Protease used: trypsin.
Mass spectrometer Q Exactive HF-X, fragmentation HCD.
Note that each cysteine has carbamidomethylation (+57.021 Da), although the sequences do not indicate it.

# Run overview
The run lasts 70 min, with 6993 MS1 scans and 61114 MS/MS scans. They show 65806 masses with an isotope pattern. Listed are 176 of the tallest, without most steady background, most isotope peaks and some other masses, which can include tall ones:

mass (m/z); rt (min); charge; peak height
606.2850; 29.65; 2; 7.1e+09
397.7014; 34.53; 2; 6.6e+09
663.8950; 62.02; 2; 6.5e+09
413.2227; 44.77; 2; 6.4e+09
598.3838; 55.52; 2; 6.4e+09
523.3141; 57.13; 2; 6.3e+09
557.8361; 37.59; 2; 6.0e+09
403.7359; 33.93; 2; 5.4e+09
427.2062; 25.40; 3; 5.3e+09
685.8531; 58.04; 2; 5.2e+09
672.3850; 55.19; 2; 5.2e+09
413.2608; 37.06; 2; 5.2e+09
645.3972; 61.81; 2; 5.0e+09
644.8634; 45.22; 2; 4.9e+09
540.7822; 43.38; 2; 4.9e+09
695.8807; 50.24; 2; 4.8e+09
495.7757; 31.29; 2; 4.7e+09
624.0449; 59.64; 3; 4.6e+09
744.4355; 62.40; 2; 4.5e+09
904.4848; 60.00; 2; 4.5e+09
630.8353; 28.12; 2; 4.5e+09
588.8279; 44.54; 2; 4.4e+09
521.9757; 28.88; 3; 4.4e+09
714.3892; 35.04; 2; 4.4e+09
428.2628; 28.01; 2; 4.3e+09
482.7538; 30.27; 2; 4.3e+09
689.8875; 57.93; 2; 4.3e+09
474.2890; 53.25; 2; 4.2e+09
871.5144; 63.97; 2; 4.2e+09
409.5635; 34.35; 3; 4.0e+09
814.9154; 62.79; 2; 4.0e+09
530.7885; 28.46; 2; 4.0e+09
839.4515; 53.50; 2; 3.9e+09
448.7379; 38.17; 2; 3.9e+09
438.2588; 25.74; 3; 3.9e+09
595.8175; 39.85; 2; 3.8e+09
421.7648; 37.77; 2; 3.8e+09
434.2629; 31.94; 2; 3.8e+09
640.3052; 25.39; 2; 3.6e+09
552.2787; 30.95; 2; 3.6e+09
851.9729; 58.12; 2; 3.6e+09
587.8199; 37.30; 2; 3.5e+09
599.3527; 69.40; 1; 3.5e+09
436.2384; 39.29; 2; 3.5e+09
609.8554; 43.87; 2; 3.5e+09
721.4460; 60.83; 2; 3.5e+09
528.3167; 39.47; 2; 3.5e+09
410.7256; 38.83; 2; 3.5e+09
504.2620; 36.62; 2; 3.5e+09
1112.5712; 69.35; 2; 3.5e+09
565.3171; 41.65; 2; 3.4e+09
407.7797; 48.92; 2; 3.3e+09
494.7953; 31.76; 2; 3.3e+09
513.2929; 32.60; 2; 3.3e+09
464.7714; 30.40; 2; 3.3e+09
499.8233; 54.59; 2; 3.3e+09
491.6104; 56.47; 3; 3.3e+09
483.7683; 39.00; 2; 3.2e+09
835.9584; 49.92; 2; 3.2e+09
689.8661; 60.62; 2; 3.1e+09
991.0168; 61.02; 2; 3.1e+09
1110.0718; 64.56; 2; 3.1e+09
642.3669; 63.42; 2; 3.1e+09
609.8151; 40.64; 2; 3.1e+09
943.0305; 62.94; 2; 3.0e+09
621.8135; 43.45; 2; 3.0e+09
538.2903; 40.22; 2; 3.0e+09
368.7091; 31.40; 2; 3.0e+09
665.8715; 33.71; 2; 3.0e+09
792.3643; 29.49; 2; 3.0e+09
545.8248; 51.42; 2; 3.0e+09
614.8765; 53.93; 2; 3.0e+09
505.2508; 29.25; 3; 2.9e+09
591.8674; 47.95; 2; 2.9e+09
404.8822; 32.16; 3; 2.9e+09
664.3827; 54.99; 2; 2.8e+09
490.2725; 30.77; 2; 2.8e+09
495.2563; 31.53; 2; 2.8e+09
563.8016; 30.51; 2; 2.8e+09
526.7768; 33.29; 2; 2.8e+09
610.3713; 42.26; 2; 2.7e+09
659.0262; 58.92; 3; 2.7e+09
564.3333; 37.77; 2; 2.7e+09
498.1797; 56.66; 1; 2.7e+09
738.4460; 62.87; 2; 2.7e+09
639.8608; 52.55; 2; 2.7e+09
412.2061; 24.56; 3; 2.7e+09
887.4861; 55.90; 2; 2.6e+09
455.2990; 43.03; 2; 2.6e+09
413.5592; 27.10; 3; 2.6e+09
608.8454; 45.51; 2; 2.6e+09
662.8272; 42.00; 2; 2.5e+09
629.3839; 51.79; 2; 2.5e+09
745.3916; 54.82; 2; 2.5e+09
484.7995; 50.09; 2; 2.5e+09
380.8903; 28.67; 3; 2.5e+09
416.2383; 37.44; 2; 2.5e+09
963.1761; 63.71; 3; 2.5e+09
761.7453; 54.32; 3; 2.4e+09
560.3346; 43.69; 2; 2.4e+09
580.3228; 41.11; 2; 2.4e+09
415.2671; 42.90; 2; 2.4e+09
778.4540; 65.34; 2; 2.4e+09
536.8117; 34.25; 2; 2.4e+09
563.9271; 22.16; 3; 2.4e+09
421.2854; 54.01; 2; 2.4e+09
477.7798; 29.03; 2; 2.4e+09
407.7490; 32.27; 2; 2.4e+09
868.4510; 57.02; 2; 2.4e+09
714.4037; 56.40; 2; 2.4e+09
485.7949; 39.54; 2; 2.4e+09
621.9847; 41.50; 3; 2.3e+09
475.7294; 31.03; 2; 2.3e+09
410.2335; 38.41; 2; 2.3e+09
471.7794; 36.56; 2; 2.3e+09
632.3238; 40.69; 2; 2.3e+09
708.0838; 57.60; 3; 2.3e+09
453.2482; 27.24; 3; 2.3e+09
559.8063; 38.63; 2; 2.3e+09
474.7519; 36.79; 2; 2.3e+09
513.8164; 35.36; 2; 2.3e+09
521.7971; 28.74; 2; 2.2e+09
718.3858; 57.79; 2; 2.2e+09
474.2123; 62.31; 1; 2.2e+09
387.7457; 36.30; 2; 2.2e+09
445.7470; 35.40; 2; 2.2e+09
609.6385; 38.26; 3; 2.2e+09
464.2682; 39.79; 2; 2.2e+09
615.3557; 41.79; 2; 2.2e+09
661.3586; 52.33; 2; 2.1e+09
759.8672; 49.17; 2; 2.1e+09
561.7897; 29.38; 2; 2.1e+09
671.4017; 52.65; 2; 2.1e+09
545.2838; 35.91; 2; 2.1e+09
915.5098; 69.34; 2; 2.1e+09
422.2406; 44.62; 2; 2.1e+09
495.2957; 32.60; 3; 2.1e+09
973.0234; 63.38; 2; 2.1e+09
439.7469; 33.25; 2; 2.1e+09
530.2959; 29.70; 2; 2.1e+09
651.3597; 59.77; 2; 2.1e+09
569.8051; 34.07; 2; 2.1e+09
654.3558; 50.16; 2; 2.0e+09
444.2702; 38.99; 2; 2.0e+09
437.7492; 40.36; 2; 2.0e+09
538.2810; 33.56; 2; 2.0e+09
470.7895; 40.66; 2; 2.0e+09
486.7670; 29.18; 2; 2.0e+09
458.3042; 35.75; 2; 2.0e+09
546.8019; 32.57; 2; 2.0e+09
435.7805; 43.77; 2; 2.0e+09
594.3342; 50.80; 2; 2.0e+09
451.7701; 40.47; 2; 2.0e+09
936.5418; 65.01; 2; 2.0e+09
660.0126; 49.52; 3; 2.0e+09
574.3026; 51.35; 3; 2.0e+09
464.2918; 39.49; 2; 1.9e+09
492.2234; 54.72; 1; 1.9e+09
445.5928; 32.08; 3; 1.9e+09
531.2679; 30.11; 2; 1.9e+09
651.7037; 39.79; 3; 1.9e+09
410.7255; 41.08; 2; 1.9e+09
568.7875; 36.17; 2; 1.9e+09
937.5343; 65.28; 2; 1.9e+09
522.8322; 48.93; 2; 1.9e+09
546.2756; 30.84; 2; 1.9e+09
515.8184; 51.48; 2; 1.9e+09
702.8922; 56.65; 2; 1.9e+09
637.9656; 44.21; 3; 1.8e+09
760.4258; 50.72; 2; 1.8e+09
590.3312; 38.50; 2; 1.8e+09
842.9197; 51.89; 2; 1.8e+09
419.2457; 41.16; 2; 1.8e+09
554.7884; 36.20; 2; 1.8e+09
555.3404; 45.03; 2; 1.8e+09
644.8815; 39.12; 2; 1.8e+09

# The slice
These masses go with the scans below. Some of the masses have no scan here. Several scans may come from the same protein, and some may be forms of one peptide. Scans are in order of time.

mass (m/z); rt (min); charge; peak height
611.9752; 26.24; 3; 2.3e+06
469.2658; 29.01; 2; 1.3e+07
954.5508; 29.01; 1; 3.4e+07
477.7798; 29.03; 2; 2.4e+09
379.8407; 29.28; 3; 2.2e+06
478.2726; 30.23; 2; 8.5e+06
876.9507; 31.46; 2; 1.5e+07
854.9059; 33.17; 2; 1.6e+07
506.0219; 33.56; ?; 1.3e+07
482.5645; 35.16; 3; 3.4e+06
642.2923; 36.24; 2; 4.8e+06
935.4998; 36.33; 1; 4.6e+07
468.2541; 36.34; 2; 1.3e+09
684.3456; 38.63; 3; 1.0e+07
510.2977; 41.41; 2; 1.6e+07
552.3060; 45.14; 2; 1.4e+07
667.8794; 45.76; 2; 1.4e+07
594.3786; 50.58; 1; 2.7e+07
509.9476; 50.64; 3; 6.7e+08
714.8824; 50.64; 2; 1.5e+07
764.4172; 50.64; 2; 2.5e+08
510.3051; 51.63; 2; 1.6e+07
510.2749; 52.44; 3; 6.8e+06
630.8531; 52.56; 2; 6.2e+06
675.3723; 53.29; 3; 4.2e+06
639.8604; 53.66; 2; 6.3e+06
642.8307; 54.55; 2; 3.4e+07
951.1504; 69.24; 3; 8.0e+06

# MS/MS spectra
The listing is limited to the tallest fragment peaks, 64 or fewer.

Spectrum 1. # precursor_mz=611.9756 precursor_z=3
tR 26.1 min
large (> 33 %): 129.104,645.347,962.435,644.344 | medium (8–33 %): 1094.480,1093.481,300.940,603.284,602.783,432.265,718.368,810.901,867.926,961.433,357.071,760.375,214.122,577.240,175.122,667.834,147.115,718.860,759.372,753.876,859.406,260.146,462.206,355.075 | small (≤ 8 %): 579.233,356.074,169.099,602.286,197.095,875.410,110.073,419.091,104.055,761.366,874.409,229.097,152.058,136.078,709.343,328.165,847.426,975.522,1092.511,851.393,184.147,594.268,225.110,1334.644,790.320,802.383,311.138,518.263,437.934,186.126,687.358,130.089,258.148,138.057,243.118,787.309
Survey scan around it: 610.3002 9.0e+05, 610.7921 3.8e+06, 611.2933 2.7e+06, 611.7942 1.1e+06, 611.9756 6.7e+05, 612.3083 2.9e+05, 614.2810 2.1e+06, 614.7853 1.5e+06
Marked peaks: 147.115 y1, 518.263 y4, 847.426 y7, 975.522 y8, 667.834 y11^2+, 753.876 y13^2+, 810.901 y14^2+, 867.926 y15^2+, 214.122 b2, 328.165 b3, 602.286 b11^2+, 129.104 y1-18, 130.089 y1-17, 258.148 y2-18, 802.383 y14-17^2+, 859.406 y15-17^2+, 197.095 b2-17, 311.138 b3-17, 186.126 a2
Putative peptide: VNNATTEEKESLNQEK - confident
Source protein: Uncharacterized protein (CKN69_01245, A0A7Z8D0J4)

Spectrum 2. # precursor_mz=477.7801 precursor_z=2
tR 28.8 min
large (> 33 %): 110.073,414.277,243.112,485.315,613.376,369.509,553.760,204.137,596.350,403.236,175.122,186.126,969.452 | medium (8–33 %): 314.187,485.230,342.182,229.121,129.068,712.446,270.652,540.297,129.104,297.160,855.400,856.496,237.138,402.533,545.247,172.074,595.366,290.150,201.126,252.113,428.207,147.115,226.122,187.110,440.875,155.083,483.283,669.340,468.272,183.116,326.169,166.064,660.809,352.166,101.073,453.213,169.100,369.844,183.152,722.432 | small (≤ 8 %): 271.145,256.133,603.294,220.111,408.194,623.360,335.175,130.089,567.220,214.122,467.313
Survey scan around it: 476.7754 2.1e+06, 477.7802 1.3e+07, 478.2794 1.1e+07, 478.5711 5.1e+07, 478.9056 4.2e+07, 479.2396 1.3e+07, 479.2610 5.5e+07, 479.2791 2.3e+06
Marked peaks: 147.115 y1, 204.137 y2, 414.277 y4, 485.315 y5, 613.376 y6, 712.446 y7, 129.068 b2, 243.112 b3, 342.182 b4, 129.104 y1-18, 130.089 y1-17, 186.126 y2-18, 187.110 y2-17, 596.350 y6-17, 453.213 b5-17, 101.073 a2, 314.187 a4, 271.145 GNV internal, 297.160 QAP internal
Putative peptide: AGNVQAPIGK - confident
Source protein: Large ribosomal subunit protein uL1 (rplA, A0AAW8RDA6)
Looks chimeric with: LDVHNGEEHLDR [z=3] - 175.122 y1, 229.121 b2, 290.150 y2, 403.236 y3, 540.297 y4, 669.340 y5, 969.452 y8

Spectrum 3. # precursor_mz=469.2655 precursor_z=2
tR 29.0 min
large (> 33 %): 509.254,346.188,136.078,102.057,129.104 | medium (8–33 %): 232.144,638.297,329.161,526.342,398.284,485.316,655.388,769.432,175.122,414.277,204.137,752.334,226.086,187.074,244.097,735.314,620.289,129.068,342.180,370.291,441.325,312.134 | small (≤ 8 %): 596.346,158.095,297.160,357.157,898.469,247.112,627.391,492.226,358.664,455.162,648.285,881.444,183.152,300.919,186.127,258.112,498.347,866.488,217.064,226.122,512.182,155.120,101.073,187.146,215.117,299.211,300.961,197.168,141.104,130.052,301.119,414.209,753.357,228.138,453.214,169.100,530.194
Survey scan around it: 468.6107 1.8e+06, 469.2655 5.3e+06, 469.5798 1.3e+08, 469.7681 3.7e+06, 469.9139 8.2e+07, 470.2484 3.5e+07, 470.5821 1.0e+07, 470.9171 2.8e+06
Marked peaks: 204.137 y2, 414.277 y4, 485.316 y5, 866.488 y9, 129.068 b2, 226.086 b3, 453.214 b5, 129.104 y1-18, 186.127 y2-18, 299.211 y3-18, 596.346 y6-17, 101.073 a2
Putative peptide: AGN[-17.0265]VQAPIGK - unlikely; else AGNVQ[-17.0265]APIGK - unlikely
Localization is not certain.
Source protein: Large ribosomal subunit protein uL1 (rplA, A0AAW8RDA6), if the peptide is right

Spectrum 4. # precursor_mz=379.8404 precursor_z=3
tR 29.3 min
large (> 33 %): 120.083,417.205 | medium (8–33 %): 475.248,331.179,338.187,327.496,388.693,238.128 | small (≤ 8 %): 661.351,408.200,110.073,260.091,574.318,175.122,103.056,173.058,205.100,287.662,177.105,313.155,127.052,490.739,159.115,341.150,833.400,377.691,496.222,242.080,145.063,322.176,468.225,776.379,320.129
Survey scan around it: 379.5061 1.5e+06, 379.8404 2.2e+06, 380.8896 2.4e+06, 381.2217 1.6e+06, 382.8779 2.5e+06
Marked peaks: 175.122 y1, 475.248 y3, 238.128 y3^2+, 776.379 y6, 388.693 y6^2+
Putative peptide: MTEAETNWR - possible
Source protein: tRNA (Adenosine(37)-N6)-threonylcarbamoyltransferase complex dimerization subunit type 1 TsaB (tsaB, A0A1D2L2W7, Brochothrix thermosphacta), if the peptide is right

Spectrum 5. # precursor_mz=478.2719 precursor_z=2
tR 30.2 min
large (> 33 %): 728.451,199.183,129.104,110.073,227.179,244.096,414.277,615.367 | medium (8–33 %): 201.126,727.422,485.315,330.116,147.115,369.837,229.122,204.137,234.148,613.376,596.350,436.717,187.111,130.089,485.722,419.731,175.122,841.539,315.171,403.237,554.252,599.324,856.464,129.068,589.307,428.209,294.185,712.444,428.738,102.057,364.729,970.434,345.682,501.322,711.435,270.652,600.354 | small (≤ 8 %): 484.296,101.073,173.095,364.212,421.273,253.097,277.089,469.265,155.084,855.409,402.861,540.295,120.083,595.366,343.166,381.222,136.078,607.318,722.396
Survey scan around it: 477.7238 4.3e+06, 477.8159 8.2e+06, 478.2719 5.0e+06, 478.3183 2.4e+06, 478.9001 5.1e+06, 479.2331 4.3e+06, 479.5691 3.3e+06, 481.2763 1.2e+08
Compared with scan 2, the neutral mass is about 0.98 Da heavier. The peaks in common include that scan's b2, y1, y2, y4, y5, y6 and y7. Moved by the same mass: that scan's b3 to 244.096, b4 to 343.166.
Marked peaks: 147.115 y1, 204.137 y2, 414.277 y4, 485.315 y5, 613.376 y6, 712.444 y7, 129.068 b2, 244.096 b3, 343.166 b4, 129.104 y1-18, 130.089 y1-17, 187.111 y2-17, 596.350 y6-17, 101.073 a2, 315.171 a4, 469.265 precursor-18^2+
Putative peptide: AGN[+0.9840]VQAPIGK - confident
Source protein: Large ribosomal subunit protein uL1 (rplA, A0AAW8RDA6)

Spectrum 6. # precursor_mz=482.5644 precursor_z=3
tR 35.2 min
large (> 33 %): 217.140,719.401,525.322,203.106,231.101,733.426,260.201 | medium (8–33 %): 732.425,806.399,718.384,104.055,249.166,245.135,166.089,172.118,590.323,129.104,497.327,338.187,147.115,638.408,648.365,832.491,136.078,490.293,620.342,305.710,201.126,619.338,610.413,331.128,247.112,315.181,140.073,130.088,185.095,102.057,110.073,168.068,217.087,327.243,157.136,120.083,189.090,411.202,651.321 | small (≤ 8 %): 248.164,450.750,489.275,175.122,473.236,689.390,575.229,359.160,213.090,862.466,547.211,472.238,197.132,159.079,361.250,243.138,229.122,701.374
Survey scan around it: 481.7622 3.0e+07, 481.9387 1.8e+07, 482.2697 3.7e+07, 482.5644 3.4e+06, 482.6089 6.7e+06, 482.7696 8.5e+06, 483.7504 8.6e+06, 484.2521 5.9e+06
Marked peaks: 147.115 y1, 489.275 y4, 245.135 y4^2+, 201.126 b2, 130.088 y1-17, 472.238 y4-17, 104.055 Imm-M, 120.083 Imm-F, 136.078 Imm-Y
Putative peptide: VTM[+15.9949]YFSPDDLNK - likely
Source protein: DUF2140 domain-containing protein (CNY62_10925, A0A291KI10, Brochothrix thermosphacta), if the peptide is right

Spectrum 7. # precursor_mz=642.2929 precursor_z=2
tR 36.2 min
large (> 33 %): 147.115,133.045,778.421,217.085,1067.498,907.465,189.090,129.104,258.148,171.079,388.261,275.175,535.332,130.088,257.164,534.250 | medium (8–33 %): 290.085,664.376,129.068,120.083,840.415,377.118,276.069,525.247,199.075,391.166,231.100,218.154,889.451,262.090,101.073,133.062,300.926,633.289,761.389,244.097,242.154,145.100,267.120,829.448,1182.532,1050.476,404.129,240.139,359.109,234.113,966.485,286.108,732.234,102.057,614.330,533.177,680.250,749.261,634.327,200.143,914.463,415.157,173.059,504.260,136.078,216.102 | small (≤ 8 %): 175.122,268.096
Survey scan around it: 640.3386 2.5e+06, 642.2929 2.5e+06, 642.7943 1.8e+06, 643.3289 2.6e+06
Marked peaks: 147.115 y1, 275.175 y2, 388.261 y3, 535.332 y4, 664.376 y5, 778.421 y6, 907.465 y7, 1067.498 y8, 534.250 y8^2+, 1182.532 y9, 217.085 b2, 377.118 b3, 129.104 y1-18, 130.088 y1-17, 257.164 y2-18, 258.148 y2-17, 761.389 y6-17, 889.451 y7-18, 1050.476 y8-17, 525.247 y8-18^2+, 199.075 b2-18, 359.109 b3-18, 189.090 a2, 633.289 precursor-18^2+, 216.102 EN-28 internal, 242.154 LQ internal, 244.097 EN internal, 262.090 CE-28 internal, 276.069 DC internal, 290.085 CE internal, 391.166 NEF internal, 404.129 CEN internal, 533.177 CENE internal, 101.073 Imm-Q, 102.057 Imm-E, 120.083 Imm-F, 133.045 Imm-C(cam)
Putative peptide: TDCENEFLQK - confident
Source protein: Bacteriocin immunity protein (CKN69_01045, A0A7Z8G5J1)

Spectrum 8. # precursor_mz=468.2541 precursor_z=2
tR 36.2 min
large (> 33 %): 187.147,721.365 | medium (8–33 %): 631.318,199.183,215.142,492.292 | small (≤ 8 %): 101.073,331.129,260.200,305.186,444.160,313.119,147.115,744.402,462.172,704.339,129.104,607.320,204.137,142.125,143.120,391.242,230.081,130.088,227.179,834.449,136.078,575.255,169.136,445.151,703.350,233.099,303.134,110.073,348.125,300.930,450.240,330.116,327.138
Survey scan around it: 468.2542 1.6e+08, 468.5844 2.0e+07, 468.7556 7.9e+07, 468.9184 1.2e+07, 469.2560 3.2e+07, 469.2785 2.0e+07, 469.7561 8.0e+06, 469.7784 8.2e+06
Marked peaks: 147.115 y1, 260.200 y2, 391.242 y3, 492.292 y4, 607.320 y5, 721.365 y6, 834.449 y7, 215.142 b2, 129.104 y1-18, 130.088 y1-17, 703.350 y6-18, 704.339 y6-17, 187.147 a2, 230.081 ND internal, 233.099 TM internal, 313.119 NDT-18 internal, 330.116 DTM-18 internal, 331.129 NDT internal, 348.125 DTM internal, 462.172 NDTM internal
Putative peptide: TINDTMLK - confident
Source protein: Large ribosomal subunit protein uL1 (rplA, A0AAW8RDA6)

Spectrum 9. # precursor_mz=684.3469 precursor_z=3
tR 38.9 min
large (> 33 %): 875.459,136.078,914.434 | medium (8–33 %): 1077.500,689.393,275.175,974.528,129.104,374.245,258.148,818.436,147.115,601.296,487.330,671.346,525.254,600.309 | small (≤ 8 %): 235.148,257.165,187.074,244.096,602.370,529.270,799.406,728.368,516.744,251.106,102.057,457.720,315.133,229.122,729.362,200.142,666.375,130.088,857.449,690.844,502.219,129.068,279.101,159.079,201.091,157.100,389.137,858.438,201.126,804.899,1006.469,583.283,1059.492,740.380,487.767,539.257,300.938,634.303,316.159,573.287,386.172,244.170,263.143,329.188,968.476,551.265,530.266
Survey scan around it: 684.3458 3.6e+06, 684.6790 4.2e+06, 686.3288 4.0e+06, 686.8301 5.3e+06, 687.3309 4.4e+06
Marked peaks: 147.115 y1, 275.175 y2, 374.245 y3, 487.330 y4, 244.170 y4^2+, 689.393 y6, 818.436 y7, 875.459 y8, 974.528 y9, 487.767 y9^2+, 690.844 y13^2+, 200.142 b2, 329.188 b3, 529.270 b5, 600.309 b6, 671.346 b7, 728.368 b8, 799.406 b9, 914.434 b10, 457.720 b10^2+, 1077.500 b11, 539.257 b11^2+, 129.104 y1-18, 130.088 y1-17, 257.165 y2-18, 258.148 y2-17, 857.449 y8-18, 858.438 y8-17, 583.283 b6-17, 1059.492 b11-18, 129.068 AG internal, 157.100 VG internal, 159.079 AD-28 internal, 187.074 AD internal, 201.091 EA internal, 201.126 DL-28 internal, 229.122 DL internal, 235.148 YV-28 internal, 244.096 GAD internal, 251.106 DY-28 internal, 263.143 YV internal, 279.101 DY internal, 315.133 AGAD internal, 389.137 GESD internal, 102.057 Imm-E, 136.078 Imm-Y
Putative peptide: AKEAEAAGADYVGESDLVQK - confident
Source protein: Large ribosomal subunit protein uL1 (rplA, A0AAW8RDA6)

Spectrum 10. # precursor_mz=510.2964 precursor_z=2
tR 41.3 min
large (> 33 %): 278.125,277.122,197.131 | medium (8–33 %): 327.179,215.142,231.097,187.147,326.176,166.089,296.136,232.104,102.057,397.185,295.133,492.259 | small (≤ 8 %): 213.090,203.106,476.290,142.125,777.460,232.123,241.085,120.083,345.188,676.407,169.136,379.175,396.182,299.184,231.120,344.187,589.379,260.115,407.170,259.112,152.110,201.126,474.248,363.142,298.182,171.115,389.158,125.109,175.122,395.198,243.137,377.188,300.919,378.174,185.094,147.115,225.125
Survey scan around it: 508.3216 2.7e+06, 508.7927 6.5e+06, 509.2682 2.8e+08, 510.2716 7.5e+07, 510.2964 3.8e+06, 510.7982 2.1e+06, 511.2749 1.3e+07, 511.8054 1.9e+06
Marked peaks: 175.122 y1, 476.290 y4, 589.379 y5, 676.407 y6, 777.460 y7, 243.137 b2, 344.187 b3, 225.125 b2-18, 326.176 b3-18, 102.057 a1, 215.142 a2
Putative peptide: ELTSLSTIR - probable
Source protein: Bacteriocin immunity protein (CKN69_01045, A0A7Z8G5J1)

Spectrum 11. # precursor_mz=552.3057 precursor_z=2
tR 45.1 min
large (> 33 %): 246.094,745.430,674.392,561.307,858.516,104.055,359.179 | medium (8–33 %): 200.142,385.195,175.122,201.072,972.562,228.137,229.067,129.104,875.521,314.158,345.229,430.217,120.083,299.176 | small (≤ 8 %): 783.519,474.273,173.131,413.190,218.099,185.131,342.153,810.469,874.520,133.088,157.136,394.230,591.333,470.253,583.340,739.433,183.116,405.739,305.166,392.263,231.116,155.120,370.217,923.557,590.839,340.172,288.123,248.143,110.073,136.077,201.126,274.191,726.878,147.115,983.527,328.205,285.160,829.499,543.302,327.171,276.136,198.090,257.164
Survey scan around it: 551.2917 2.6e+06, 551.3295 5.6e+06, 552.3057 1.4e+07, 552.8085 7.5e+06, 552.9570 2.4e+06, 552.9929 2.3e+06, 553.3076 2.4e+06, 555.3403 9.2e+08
Marked peaks: 175.122 y1, 274.191 y2, 345.229 y3, 474.273 y4, 561.307 y5, 674.392 y6, 745.430 y7, 858.516 y8, 972.562 y9, 246.094 b2, 359.179 b3, 430.217 b4, 543.302 b5, 257.164 y2-17, 328.205 y3-17, 229.067 b2-17, 342.153 b3-17, 413.190 b4-17, 218.099 a2, 157.136 LA-28 internal, 173.131 IS-28 internal, 183.116 IS-18 internal, 185.131 LA internal, 200.142 NL-28 internal, 201.126 IS internal, 228.137 NL internal, 288.123 SEA internal, 299.176 NLA internal, 104.055 Imm-M
Putative peptide: MNLAISEAVR - confident
Source protein: Bacteriocin immunity protein (CKN69_01045, A0A7Z8G5J1)

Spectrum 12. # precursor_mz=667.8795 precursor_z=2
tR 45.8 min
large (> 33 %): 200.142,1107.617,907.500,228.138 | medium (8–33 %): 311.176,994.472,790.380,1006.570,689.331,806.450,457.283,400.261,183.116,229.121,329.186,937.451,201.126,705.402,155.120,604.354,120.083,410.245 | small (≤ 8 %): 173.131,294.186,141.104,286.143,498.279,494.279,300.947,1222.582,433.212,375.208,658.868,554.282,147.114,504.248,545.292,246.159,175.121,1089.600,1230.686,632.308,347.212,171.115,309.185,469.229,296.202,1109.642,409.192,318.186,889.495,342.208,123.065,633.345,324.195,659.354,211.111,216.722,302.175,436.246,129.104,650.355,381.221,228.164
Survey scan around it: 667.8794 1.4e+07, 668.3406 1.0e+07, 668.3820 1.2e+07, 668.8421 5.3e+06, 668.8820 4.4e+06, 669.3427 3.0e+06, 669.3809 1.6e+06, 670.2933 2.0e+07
Marked peaks: 147.114 y1, 400.261 y4, 457.283 y5, 604.354 y6, 705.402 y7, 806.450 y8, 907.500 y9, 1006.570 y10, 1107.617 y11, 228.138 b2, 329.186 b3, 129.104 y1-18, 889.495 y9-18, 1089.600 y11-18, 211.111 b2-17, 311.176 b3-18, 410.245 b4-18, 200.142 a2, 658.868 precursor-18^2+, 173.131 TV-28 internal, 183.116 TV-18 internal, 201.126 TV internal, 302.175 TVT internal, 120.083 Imm-F
Putative peptide: NITVTTTFGPGVK - confident
Source protein: Large ribosomal subunit protein uL1 (rplA, A0AAW8RDA6)
Looks chimeric with: LDLGFTGQEEAR [z=2] - 175.121 y1, 229.121 b2, 246.159 y2, 342.208 b3, 504.248 y4, 632.308 y5, 689.331 y6, 790.380 y7, 937.451 y8, 994.472 y9, 1222.582 y11

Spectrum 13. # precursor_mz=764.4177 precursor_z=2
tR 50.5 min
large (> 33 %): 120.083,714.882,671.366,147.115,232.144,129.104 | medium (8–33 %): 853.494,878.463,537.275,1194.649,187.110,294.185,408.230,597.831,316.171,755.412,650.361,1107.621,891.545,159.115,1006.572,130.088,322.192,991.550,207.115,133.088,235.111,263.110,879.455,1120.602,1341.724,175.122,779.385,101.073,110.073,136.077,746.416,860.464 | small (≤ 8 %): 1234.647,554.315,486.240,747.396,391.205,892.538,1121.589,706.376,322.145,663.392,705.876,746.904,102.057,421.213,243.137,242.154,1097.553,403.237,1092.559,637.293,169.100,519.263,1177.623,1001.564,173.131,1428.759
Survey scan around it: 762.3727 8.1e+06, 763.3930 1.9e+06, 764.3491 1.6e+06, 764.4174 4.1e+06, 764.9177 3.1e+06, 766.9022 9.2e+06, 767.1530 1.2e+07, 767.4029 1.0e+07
Marked peaks: 147.115 y1, 294.185 y2, 408.230 y3, 537.275 y4, 650.361 y5, 891.545 y7, 1006.572 y8, 1107.621 y9, 554.315 y9^2+, 1194.649 y10, 597.831 y10^2+, 1341.724 y11, 671.366 y11^2+, 1428.759 y12, 714.882 y12^2+, 187.110 b2, 421.213 b4, 637.293 b6, 1120.602 b10, 1234.647 b11, 129.104 y1-18, 130.088 y1-17, 391.205 y3-17, 519.263 y4-18, 746.416 y6-17, 1177.623 y10-17, 705.876 y12-18^2+, 706.376 y12-17^2+, 169.100 b2-18, 316.171 b3-18, 860.464 b8-18, 159.115 a2, 755.412 precursor-18^2+, 207.115 SF-28 internal, 235.111 SF internal, 243.137 IE internal, 322.145 SFS internal, 102.057 Imm-E, 120.083 Imm-F
Putative peptide: VSFSTDKLIENFK - confident
Source protein: Large ribosomal subunit protein uL1 (rplA, A0AAW8RDA6)

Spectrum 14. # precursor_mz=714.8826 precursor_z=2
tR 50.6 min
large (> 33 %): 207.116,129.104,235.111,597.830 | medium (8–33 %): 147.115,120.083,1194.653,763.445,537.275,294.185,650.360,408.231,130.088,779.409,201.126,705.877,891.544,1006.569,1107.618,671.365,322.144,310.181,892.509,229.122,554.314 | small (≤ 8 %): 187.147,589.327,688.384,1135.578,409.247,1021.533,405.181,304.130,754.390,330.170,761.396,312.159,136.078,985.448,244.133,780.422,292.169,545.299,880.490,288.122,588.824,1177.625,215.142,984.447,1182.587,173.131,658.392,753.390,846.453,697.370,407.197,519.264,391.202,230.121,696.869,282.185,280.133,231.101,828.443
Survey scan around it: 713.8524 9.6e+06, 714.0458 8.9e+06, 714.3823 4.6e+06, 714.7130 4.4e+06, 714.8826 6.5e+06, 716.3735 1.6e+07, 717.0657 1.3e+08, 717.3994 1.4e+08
Compared with scan 13, the neutral mass is about 99.07 Da lighter. The two peak together, so the shorter may have broken off the longer in the ion source. Recurring here: scan 13's y5, y7, y8, y9, y9^2+, y10, y10^2+ and y11^2+. Moved by the same mass: that scan's b4 to 322.144 (b3 here), b10 to 1021.533 (b9 here), b11 to 1135.578 (b10 here).
Marked peaks: 147.115 y1, 294.185 y2, 408.231 y3, 537.275 y4, 650.360 y5, 763.445 y6, 891.544 y7, 1006.569 y8, 1107.618 y9, 554.314 y9^2+, 1194.653 y10, 597.830 y10^2+, 671.365 y11^2+, 235.111 b2, 322.144 b3, 779.409 b7, 1021.533 b9, 1135.578 b10, 129.104 y1-18, 130.088 y1-17, 391.202 y3-17, 519.264 y4-18, 1177.625 y10-17, 588.824 y10-18^2+, 304.130 b3-18, 405.181 b4-18, 761.396 b7-18, 207.116 a2, 705.877 precursor-18^2+, 244.133 DK internal, 120.083 Imm-F
Putative peptide: SFSTDKLIENFK - confident
Source protein: Large ribosomal subunit protein uL1 (rplA, A0AAW8RDA6)

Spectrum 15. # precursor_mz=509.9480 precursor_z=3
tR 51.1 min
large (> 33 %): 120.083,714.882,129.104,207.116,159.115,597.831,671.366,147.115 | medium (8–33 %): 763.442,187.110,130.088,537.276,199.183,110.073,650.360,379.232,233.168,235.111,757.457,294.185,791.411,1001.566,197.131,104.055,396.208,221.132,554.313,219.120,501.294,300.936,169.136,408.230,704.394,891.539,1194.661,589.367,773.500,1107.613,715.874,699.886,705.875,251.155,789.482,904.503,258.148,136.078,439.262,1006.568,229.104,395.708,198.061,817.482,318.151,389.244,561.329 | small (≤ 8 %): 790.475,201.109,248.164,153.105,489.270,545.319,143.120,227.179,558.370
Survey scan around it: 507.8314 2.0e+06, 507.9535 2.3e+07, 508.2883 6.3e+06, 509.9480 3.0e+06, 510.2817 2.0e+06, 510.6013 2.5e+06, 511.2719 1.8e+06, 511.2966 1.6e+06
Same neutral mass as scan 13, in a different charge state. Shared peaks include scan 13's y7, y8, y9, y9^2+, y10, y10^2+, y11^2+ and y12^2+.
Marked peaks: 147.115 y1, 294.185 y2, 408.230 y3, 537.276 y4, 650.360 y5, 763.442 y6, 891.539 y7, 1006.568 y8, 1107.613 y9, 554.313 y9^2+, 1194.661 y10, 597.831 y10^2+, 671.366 y11^2+, 714.882 y12^2+, 187.110 b2, 129.104 y1-18, 130.088 y1-17, 705.875 y12-18^2+, 159.115 a2, 199.183 LI-28 internal, 207.116 SF-28 internal, 227.179 LI internal, 235.111 SF internal, 120.083 Imm-F
Putative peptide: VSFSTDKLIENFK - confident
Source protein: Large ribosomal subunit protein uL1 (rplA, A0AAW8RDA6)
Looks chimeric with: MM[+15.9949]LHPSIDSLLEK [z=3] - 389.244 y3, 589.367 y5, 704.394 y6, 817.482 y7, 1001.566 y9

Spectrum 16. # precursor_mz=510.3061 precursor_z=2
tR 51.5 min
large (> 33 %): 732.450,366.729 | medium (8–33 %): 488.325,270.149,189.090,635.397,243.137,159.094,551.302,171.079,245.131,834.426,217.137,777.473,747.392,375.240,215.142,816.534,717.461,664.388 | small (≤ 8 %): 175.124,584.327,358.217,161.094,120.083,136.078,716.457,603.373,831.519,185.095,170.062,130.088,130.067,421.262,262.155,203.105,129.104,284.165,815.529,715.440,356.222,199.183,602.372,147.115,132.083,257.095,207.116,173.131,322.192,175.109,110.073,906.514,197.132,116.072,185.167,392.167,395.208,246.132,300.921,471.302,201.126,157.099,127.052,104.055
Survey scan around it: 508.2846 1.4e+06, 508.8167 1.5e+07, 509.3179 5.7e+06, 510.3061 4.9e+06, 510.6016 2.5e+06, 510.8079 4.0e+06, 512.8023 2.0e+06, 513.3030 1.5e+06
Marked peaks: 175.124 y1, 262.155 y2, 375.240 y3, 488.325 y4, 635.397 y5, 732.450 y6, 366.729 y6^2+, 831.519 y7, 189.090 b2, 471.302 y4-17, 358.217 y6-17^2+, 171.079 b2-18, 270.149 b3-18, 161.094 a2, 173.131 LS-28 internal, 197.132 VP internal, 201.126 LS internal, 217.137 PF-28 internal, 245.131 PF internal, 284.165 SVP internal, 120.083 Imm-F
Putative peptide: TSVPFILSR - confident
Source protein: Bacteriocin immunity protein (CKN69_01045, A0A7Z8G5J1)

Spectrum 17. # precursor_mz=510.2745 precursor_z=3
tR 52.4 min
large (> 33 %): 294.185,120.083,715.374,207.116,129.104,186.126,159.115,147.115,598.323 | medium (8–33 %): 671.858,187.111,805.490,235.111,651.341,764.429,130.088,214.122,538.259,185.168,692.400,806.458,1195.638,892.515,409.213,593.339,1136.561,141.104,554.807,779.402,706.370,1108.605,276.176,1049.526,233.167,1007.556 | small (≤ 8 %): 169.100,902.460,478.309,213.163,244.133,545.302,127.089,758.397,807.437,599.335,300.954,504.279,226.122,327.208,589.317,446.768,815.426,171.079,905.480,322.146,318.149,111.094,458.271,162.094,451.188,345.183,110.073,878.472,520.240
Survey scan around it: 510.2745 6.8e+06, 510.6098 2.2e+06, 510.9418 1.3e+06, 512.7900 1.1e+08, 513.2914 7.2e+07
Compared with scan 15, this peptide measures about 0.98 Da heavier. The peaks in common include that scan's b2, y1 and y2. Shifted by that mass: scan 15's y3 to 409.213, y4 to 538.259, y5 to 651.341, y6 to 764.429, y8 to 1007.556.
Marked peaks: 147.115 y1, 294.185 y2, 409.213 y3, 538.259 y4, 651.341 y5, 764.429 y6, 446.768 y7^2+, 1007.556 y8, 504.279 y8^2+, 1108.605 y9, 554.807 y9^2+, 1195.638 y10, 598.323 y10^2+, 671.858 y11^2+, 715.374 y12^2+, 187.111 b2, 878.472 b8, 129.104 y1-18, 130.088 y1-17, 276.176 y2-18, 589.317 y10-18^2+, 706.370 y12-18^2+, 169.100 b2-18, 159.115 a2, 207.116 SF-28 internal, 235.111 SF internal, 244.133 DK internal, 322.146 SFS internal, 345.183 TDK internal, 451.188 FSTD internal, 458.271 TDKL internal, 120.083 Imm-F
Putative peptide: VSFSTDKLIEN[+0.9840]FK - confident
Source protein: Large ribosomal subunit protein uL1 (rplA, A0AAW8RDA6)

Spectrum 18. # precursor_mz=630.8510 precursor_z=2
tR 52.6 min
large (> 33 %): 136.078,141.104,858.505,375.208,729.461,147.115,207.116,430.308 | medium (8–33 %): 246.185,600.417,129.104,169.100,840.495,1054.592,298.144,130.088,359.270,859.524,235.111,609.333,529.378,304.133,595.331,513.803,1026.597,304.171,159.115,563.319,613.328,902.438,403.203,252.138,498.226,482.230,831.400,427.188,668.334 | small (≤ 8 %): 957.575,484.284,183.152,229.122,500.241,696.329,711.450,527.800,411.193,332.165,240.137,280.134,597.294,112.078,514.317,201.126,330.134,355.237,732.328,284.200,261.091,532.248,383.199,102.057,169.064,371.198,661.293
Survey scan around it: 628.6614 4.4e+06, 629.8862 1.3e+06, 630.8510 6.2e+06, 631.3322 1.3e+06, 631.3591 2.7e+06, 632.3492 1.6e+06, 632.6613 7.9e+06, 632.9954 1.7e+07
Marked peaks: 147.115 y1, 246.185 y2, 359.270 y3, 430.308 y4, 529.378 y5, 600.417 y6, 729.461 y7, 858.505 y8, 957.575 y9, 1026.597 y10, 513.803 y10^2+, 595.331 y11^2+, 235.111 b2, 304.133 b3, 403.203 b4, 532.248 b5, 661.293 b6, 732.328 b7, 831.400 b8, 902.438 b9, 129.104 y1-18, 130.088 y1-17, 711.450 y7-18, 840.495 y8-18, 207.116 a2, 375.208 a4, 141.104 S[-18.0106]V-28 internal, 169.100 S[-18.0106]V internal, 201.126 VE-28 internal, 229.122 VE internal, 280.134 S[-18.0106]VE-18 internal, 284.200 VAL internal, 298.144 S[-18.0106]VE internal, 330.134 EEA internal, 332.165 YS[-18.0106]V internal, 355.237 AVAL internal, 371.198 EAVA internal, 427.188 S[-18.0106]VEE internal, 102.057 Imm-E, 136.078 Imm-Y
Putative peptide: AYS[-18.0106]VEEAVALVK - probable
Source protein: Large ribosomal subunit protein uL1 (rplA, A0AAW8RDA6)

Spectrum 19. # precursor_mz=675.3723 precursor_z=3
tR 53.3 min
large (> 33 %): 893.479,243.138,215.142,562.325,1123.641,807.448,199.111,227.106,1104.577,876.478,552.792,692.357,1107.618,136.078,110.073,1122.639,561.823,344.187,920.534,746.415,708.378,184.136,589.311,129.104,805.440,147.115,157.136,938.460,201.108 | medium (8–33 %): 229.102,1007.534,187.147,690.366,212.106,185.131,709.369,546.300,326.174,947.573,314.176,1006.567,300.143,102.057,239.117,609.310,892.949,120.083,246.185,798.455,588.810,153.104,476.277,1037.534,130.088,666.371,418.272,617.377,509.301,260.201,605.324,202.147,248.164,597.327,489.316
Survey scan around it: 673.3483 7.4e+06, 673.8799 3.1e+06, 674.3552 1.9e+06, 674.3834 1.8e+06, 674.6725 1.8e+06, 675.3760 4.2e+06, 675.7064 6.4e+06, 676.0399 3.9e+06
Marked peaks: 147.115 y1, 260.201 y2, 476.277 y4, 605.324 y5, 692.357 y6, 805.440 y7, 876.478 y8, 1104.577 y10, 552.792 y10^2+, 243.138 b2, 609.310 b5, 708.378 b6, 807.448 b7, 920.534 b8, 509.301 b9^2+, 129.104 y1-18, 130.088 y1-17, 690.366 b6-18, 102.057 a1, 215.142 a2, 300.143 PMA internal, 110.073 Imm-H
Putative peptide: EIHQTVVLPMALSESEIK - confident
Source protein: Uncharacterized protein (CKN69_04920, A0A7Z8G5X6)
Looks chimeric with: LETLFEQAGLTK [z=2] - 248.164 y2, 344.187 b3, 418.272 y4, 746.415 y7, 1006.567 y9, 1107.618 y10

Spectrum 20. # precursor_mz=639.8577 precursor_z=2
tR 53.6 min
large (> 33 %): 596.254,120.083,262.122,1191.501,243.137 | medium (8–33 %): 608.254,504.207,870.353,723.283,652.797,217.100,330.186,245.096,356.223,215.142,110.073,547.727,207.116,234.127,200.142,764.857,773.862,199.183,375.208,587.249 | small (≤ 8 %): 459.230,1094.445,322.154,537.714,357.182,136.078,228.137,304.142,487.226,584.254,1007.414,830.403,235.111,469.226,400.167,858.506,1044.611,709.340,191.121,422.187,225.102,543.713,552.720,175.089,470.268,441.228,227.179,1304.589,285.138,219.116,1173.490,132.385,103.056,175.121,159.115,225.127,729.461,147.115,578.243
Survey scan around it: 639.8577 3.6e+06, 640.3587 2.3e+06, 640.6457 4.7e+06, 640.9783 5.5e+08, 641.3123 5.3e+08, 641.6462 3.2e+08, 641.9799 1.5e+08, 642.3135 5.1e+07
Relative to scan 18, this peptide measures about 18.01 Da heavier. Recurring here: scan 18's b2, y1, y7 and y8. Shifted by that mass: scan 18's y10 to 1044.611.
Marked peaks: 147.115 y1, 729.461 y7, 858.506 y8, 1044.611 y10, 235.111 b2, 217.100 b2-18, 207.116 a2, 136.078 Imm-Y
Putative peptide: AYSVEEAVALVK - probable
Source protein: Large ribosomal subunit protein uL1 (rplA, A0AAW8RDA6)

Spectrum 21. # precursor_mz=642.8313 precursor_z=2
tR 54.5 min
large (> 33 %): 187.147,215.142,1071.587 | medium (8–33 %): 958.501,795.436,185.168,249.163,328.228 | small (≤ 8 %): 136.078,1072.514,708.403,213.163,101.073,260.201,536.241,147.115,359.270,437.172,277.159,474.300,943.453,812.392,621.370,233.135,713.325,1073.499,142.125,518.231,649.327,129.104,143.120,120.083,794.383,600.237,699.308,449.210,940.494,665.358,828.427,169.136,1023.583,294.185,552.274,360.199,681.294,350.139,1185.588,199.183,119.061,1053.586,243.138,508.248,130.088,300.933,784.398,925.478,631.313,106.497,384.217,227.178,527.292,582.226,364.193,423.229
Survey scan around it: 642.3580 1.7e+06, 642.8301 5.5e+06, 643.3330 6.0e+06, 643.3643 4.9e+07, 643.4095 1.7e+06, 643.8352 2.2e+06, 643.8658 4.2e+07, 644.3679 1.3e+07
Marked peaks: 147.115 y1, 294.185 y2, 423.229 y3, 552.274 y4, 665.358 y5, 828.427 y6, 943.453 y7, 1185.588 y9, 213.163 b2, 129.104 y1-18, 130.088 y1-17, 277.159 y2-17, 185.168 a2, 120.083 Imm-F, 136.078 Imm-Y
Putative peptide: VLEDYLEEFK - probable
Source protein: Bacteriocin immunity protein (CKN69_01045, A0A7Z8G5J1)

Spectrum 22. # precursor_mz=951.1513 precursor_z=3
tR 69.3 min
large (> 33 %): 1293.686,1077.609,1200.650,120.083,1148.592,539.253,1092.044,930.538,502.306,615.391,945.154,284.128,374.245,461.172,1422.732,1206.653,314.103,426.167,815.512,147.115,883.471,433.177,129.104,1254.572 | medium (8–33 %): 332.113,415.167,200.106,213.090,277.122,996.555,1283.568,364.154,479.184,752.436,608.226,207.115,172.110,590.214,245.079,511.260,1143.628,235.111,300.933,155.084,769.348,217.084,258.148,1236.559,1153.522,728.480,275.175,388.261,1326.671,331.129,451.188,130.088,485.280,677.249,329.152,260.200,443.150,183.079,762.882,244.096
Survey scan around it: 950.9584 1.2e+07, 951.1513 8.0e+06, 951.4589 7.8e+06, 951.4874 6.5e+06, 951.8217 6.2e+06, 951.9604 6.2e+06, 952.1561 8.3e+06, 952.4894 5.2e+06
Against scan 7, the neutral mass is about 1567.86 Da heavier. The peaks in common include scan 7's y1, y2 and y3.
Marked peaks: 147.115 y1, 275.175 y2, 388.261 y3, 1283.568 y10, 762.882 y12^2+, 1092.044 y18^2+, 1148.592 y19^2+, 1326.671 y22^2+, 200.106 b2, 129.104 y1-18, 130.088 y1-17, 258.148 y2-17, 183.079 b2-17, 426.167 b4-17, 539.253 b5-17, 172.110 a2, 945.154 precursor-18^3+, 120.083 Imm-F
Putative peptide: QAQN[+0.9840]IITDLLTDLKTDCENEFLQK - possible; else QAQ[+0.9840]NIITDLLTDLKTDCENEFLQK - unlikely
Localization is not certain.
Source protein: Bacteriocin immunity protein (CKN69_01045, A0A7Z8G5J1)
Looks chimeric with: TDNLQANHQMTPDAIGFIMSYLIEK [z=3] - 217.084 b2, 331.129 b3, 883.471 y7, 996.555 y8, 1143.628 y9, 1153.522 b10, 1200.650 y10, 1254.572 b11

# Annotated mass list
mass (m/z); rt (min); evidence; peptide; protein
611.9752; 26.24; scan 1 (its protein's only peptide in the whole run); VNNATTEEKESLNQEK; Uncharacterized protein (A0A7Z8D0J4) (rests on one peptide)
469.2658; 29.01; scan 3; AGN[-17.0265]VQAPIGK (only a guess); rplA, if the peptide is right
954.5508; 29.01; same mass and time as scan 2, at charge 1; AGNVQAPIGK; rplA
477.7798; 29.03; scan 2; AGNVQAPIGK; rplA
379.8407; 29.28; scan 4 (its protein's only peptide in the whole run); MTEAETNWR (uncertain); tsaB, if the peptide is right (rests on one peptide)
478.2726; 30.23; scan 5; AGN[+0.9840]VQAPIGK; rplA
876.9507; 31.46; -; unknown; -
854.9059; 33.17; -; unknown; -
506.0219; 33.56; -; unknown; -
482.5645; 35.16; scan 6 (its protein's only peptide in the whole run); VTM[+15.9949]YFSPDDLNK (uncertain); DUF2140 domain-containing protein (A0A291KI10), if the peptide is right (rests on one peptide)
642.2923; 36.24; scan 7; TDCENEFLQK; Bacteriocin immunity protein (A0A7Z8G5J1)
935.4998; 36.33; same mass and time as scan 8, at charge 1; TINDTMLK; rplA
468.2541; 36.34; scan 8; TINDTMLK; rplA
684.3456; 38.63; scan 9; AKEAEAAGADYVGESDLVQK; rplA
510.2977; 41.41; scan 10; ELTSLSTIR; Bacteriocin immunity protein (A0A7Z8G5J1)
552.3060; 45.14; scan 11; MNLAISEAVR; Bacteriocin immunity protein (A0A7Z8G5J1)
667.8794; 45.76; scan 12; NITVTTTFGPGVK; rplA
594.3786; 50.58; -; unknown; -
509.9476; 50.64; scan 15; VSFSTDKLIENFK; rplA
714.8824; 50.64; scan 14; SFSTDKLIENFK; rplA
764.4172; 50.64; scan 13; VSFSTDKLIENFK; rplA
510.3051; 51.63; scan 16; TSVPFILSR; Bacteriocin immunity protein (A0A7Z8G5J1)
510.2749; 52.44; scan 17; VSFSTDKLIEN[+0.9840]FK; rplA
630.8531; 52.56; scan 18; AYS[-18.0106]VEEAVALVK; rplA
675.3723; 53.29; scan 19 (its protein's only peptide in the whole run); EIHQTVVLPMALSESEIK; Uncharacterized protein (A0A7Z8G5X6) (rests on one peptide)
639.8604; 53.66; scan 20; AYSVEEAVALVK; rplA
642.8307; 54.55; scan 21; VLEDYLEEFK; Bacteriocin immunity protein (A0A7Z8G5J1)
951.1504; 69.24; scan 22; QAQN[+0.9840]IITDLLTDLKTDCENEFLQK (site uncertain); Bacteriocin immunity protein (A0A7Z8G5J1)

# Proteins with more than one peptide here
- Scans 2, 5, 8, 9, 12, 13, 14, 15, 17, 18 and 20: 7 peptides of Large ribosomal subunit protein uL1 (rplA, A0AAW8RDA6). These scans cover residues 20-31, 84-103, 168-198 and 211-223 of its 229 residues. Scan 3 may belong here too.
- Scans 7, 10, 11, 16, 21 and 22: 6 peptides of Bacteriocin immunity protein (CKN69_01045, A0A7Z8G5J1). These scans cover residues 16-49, 53-71 and 87-95 of its 98 residues.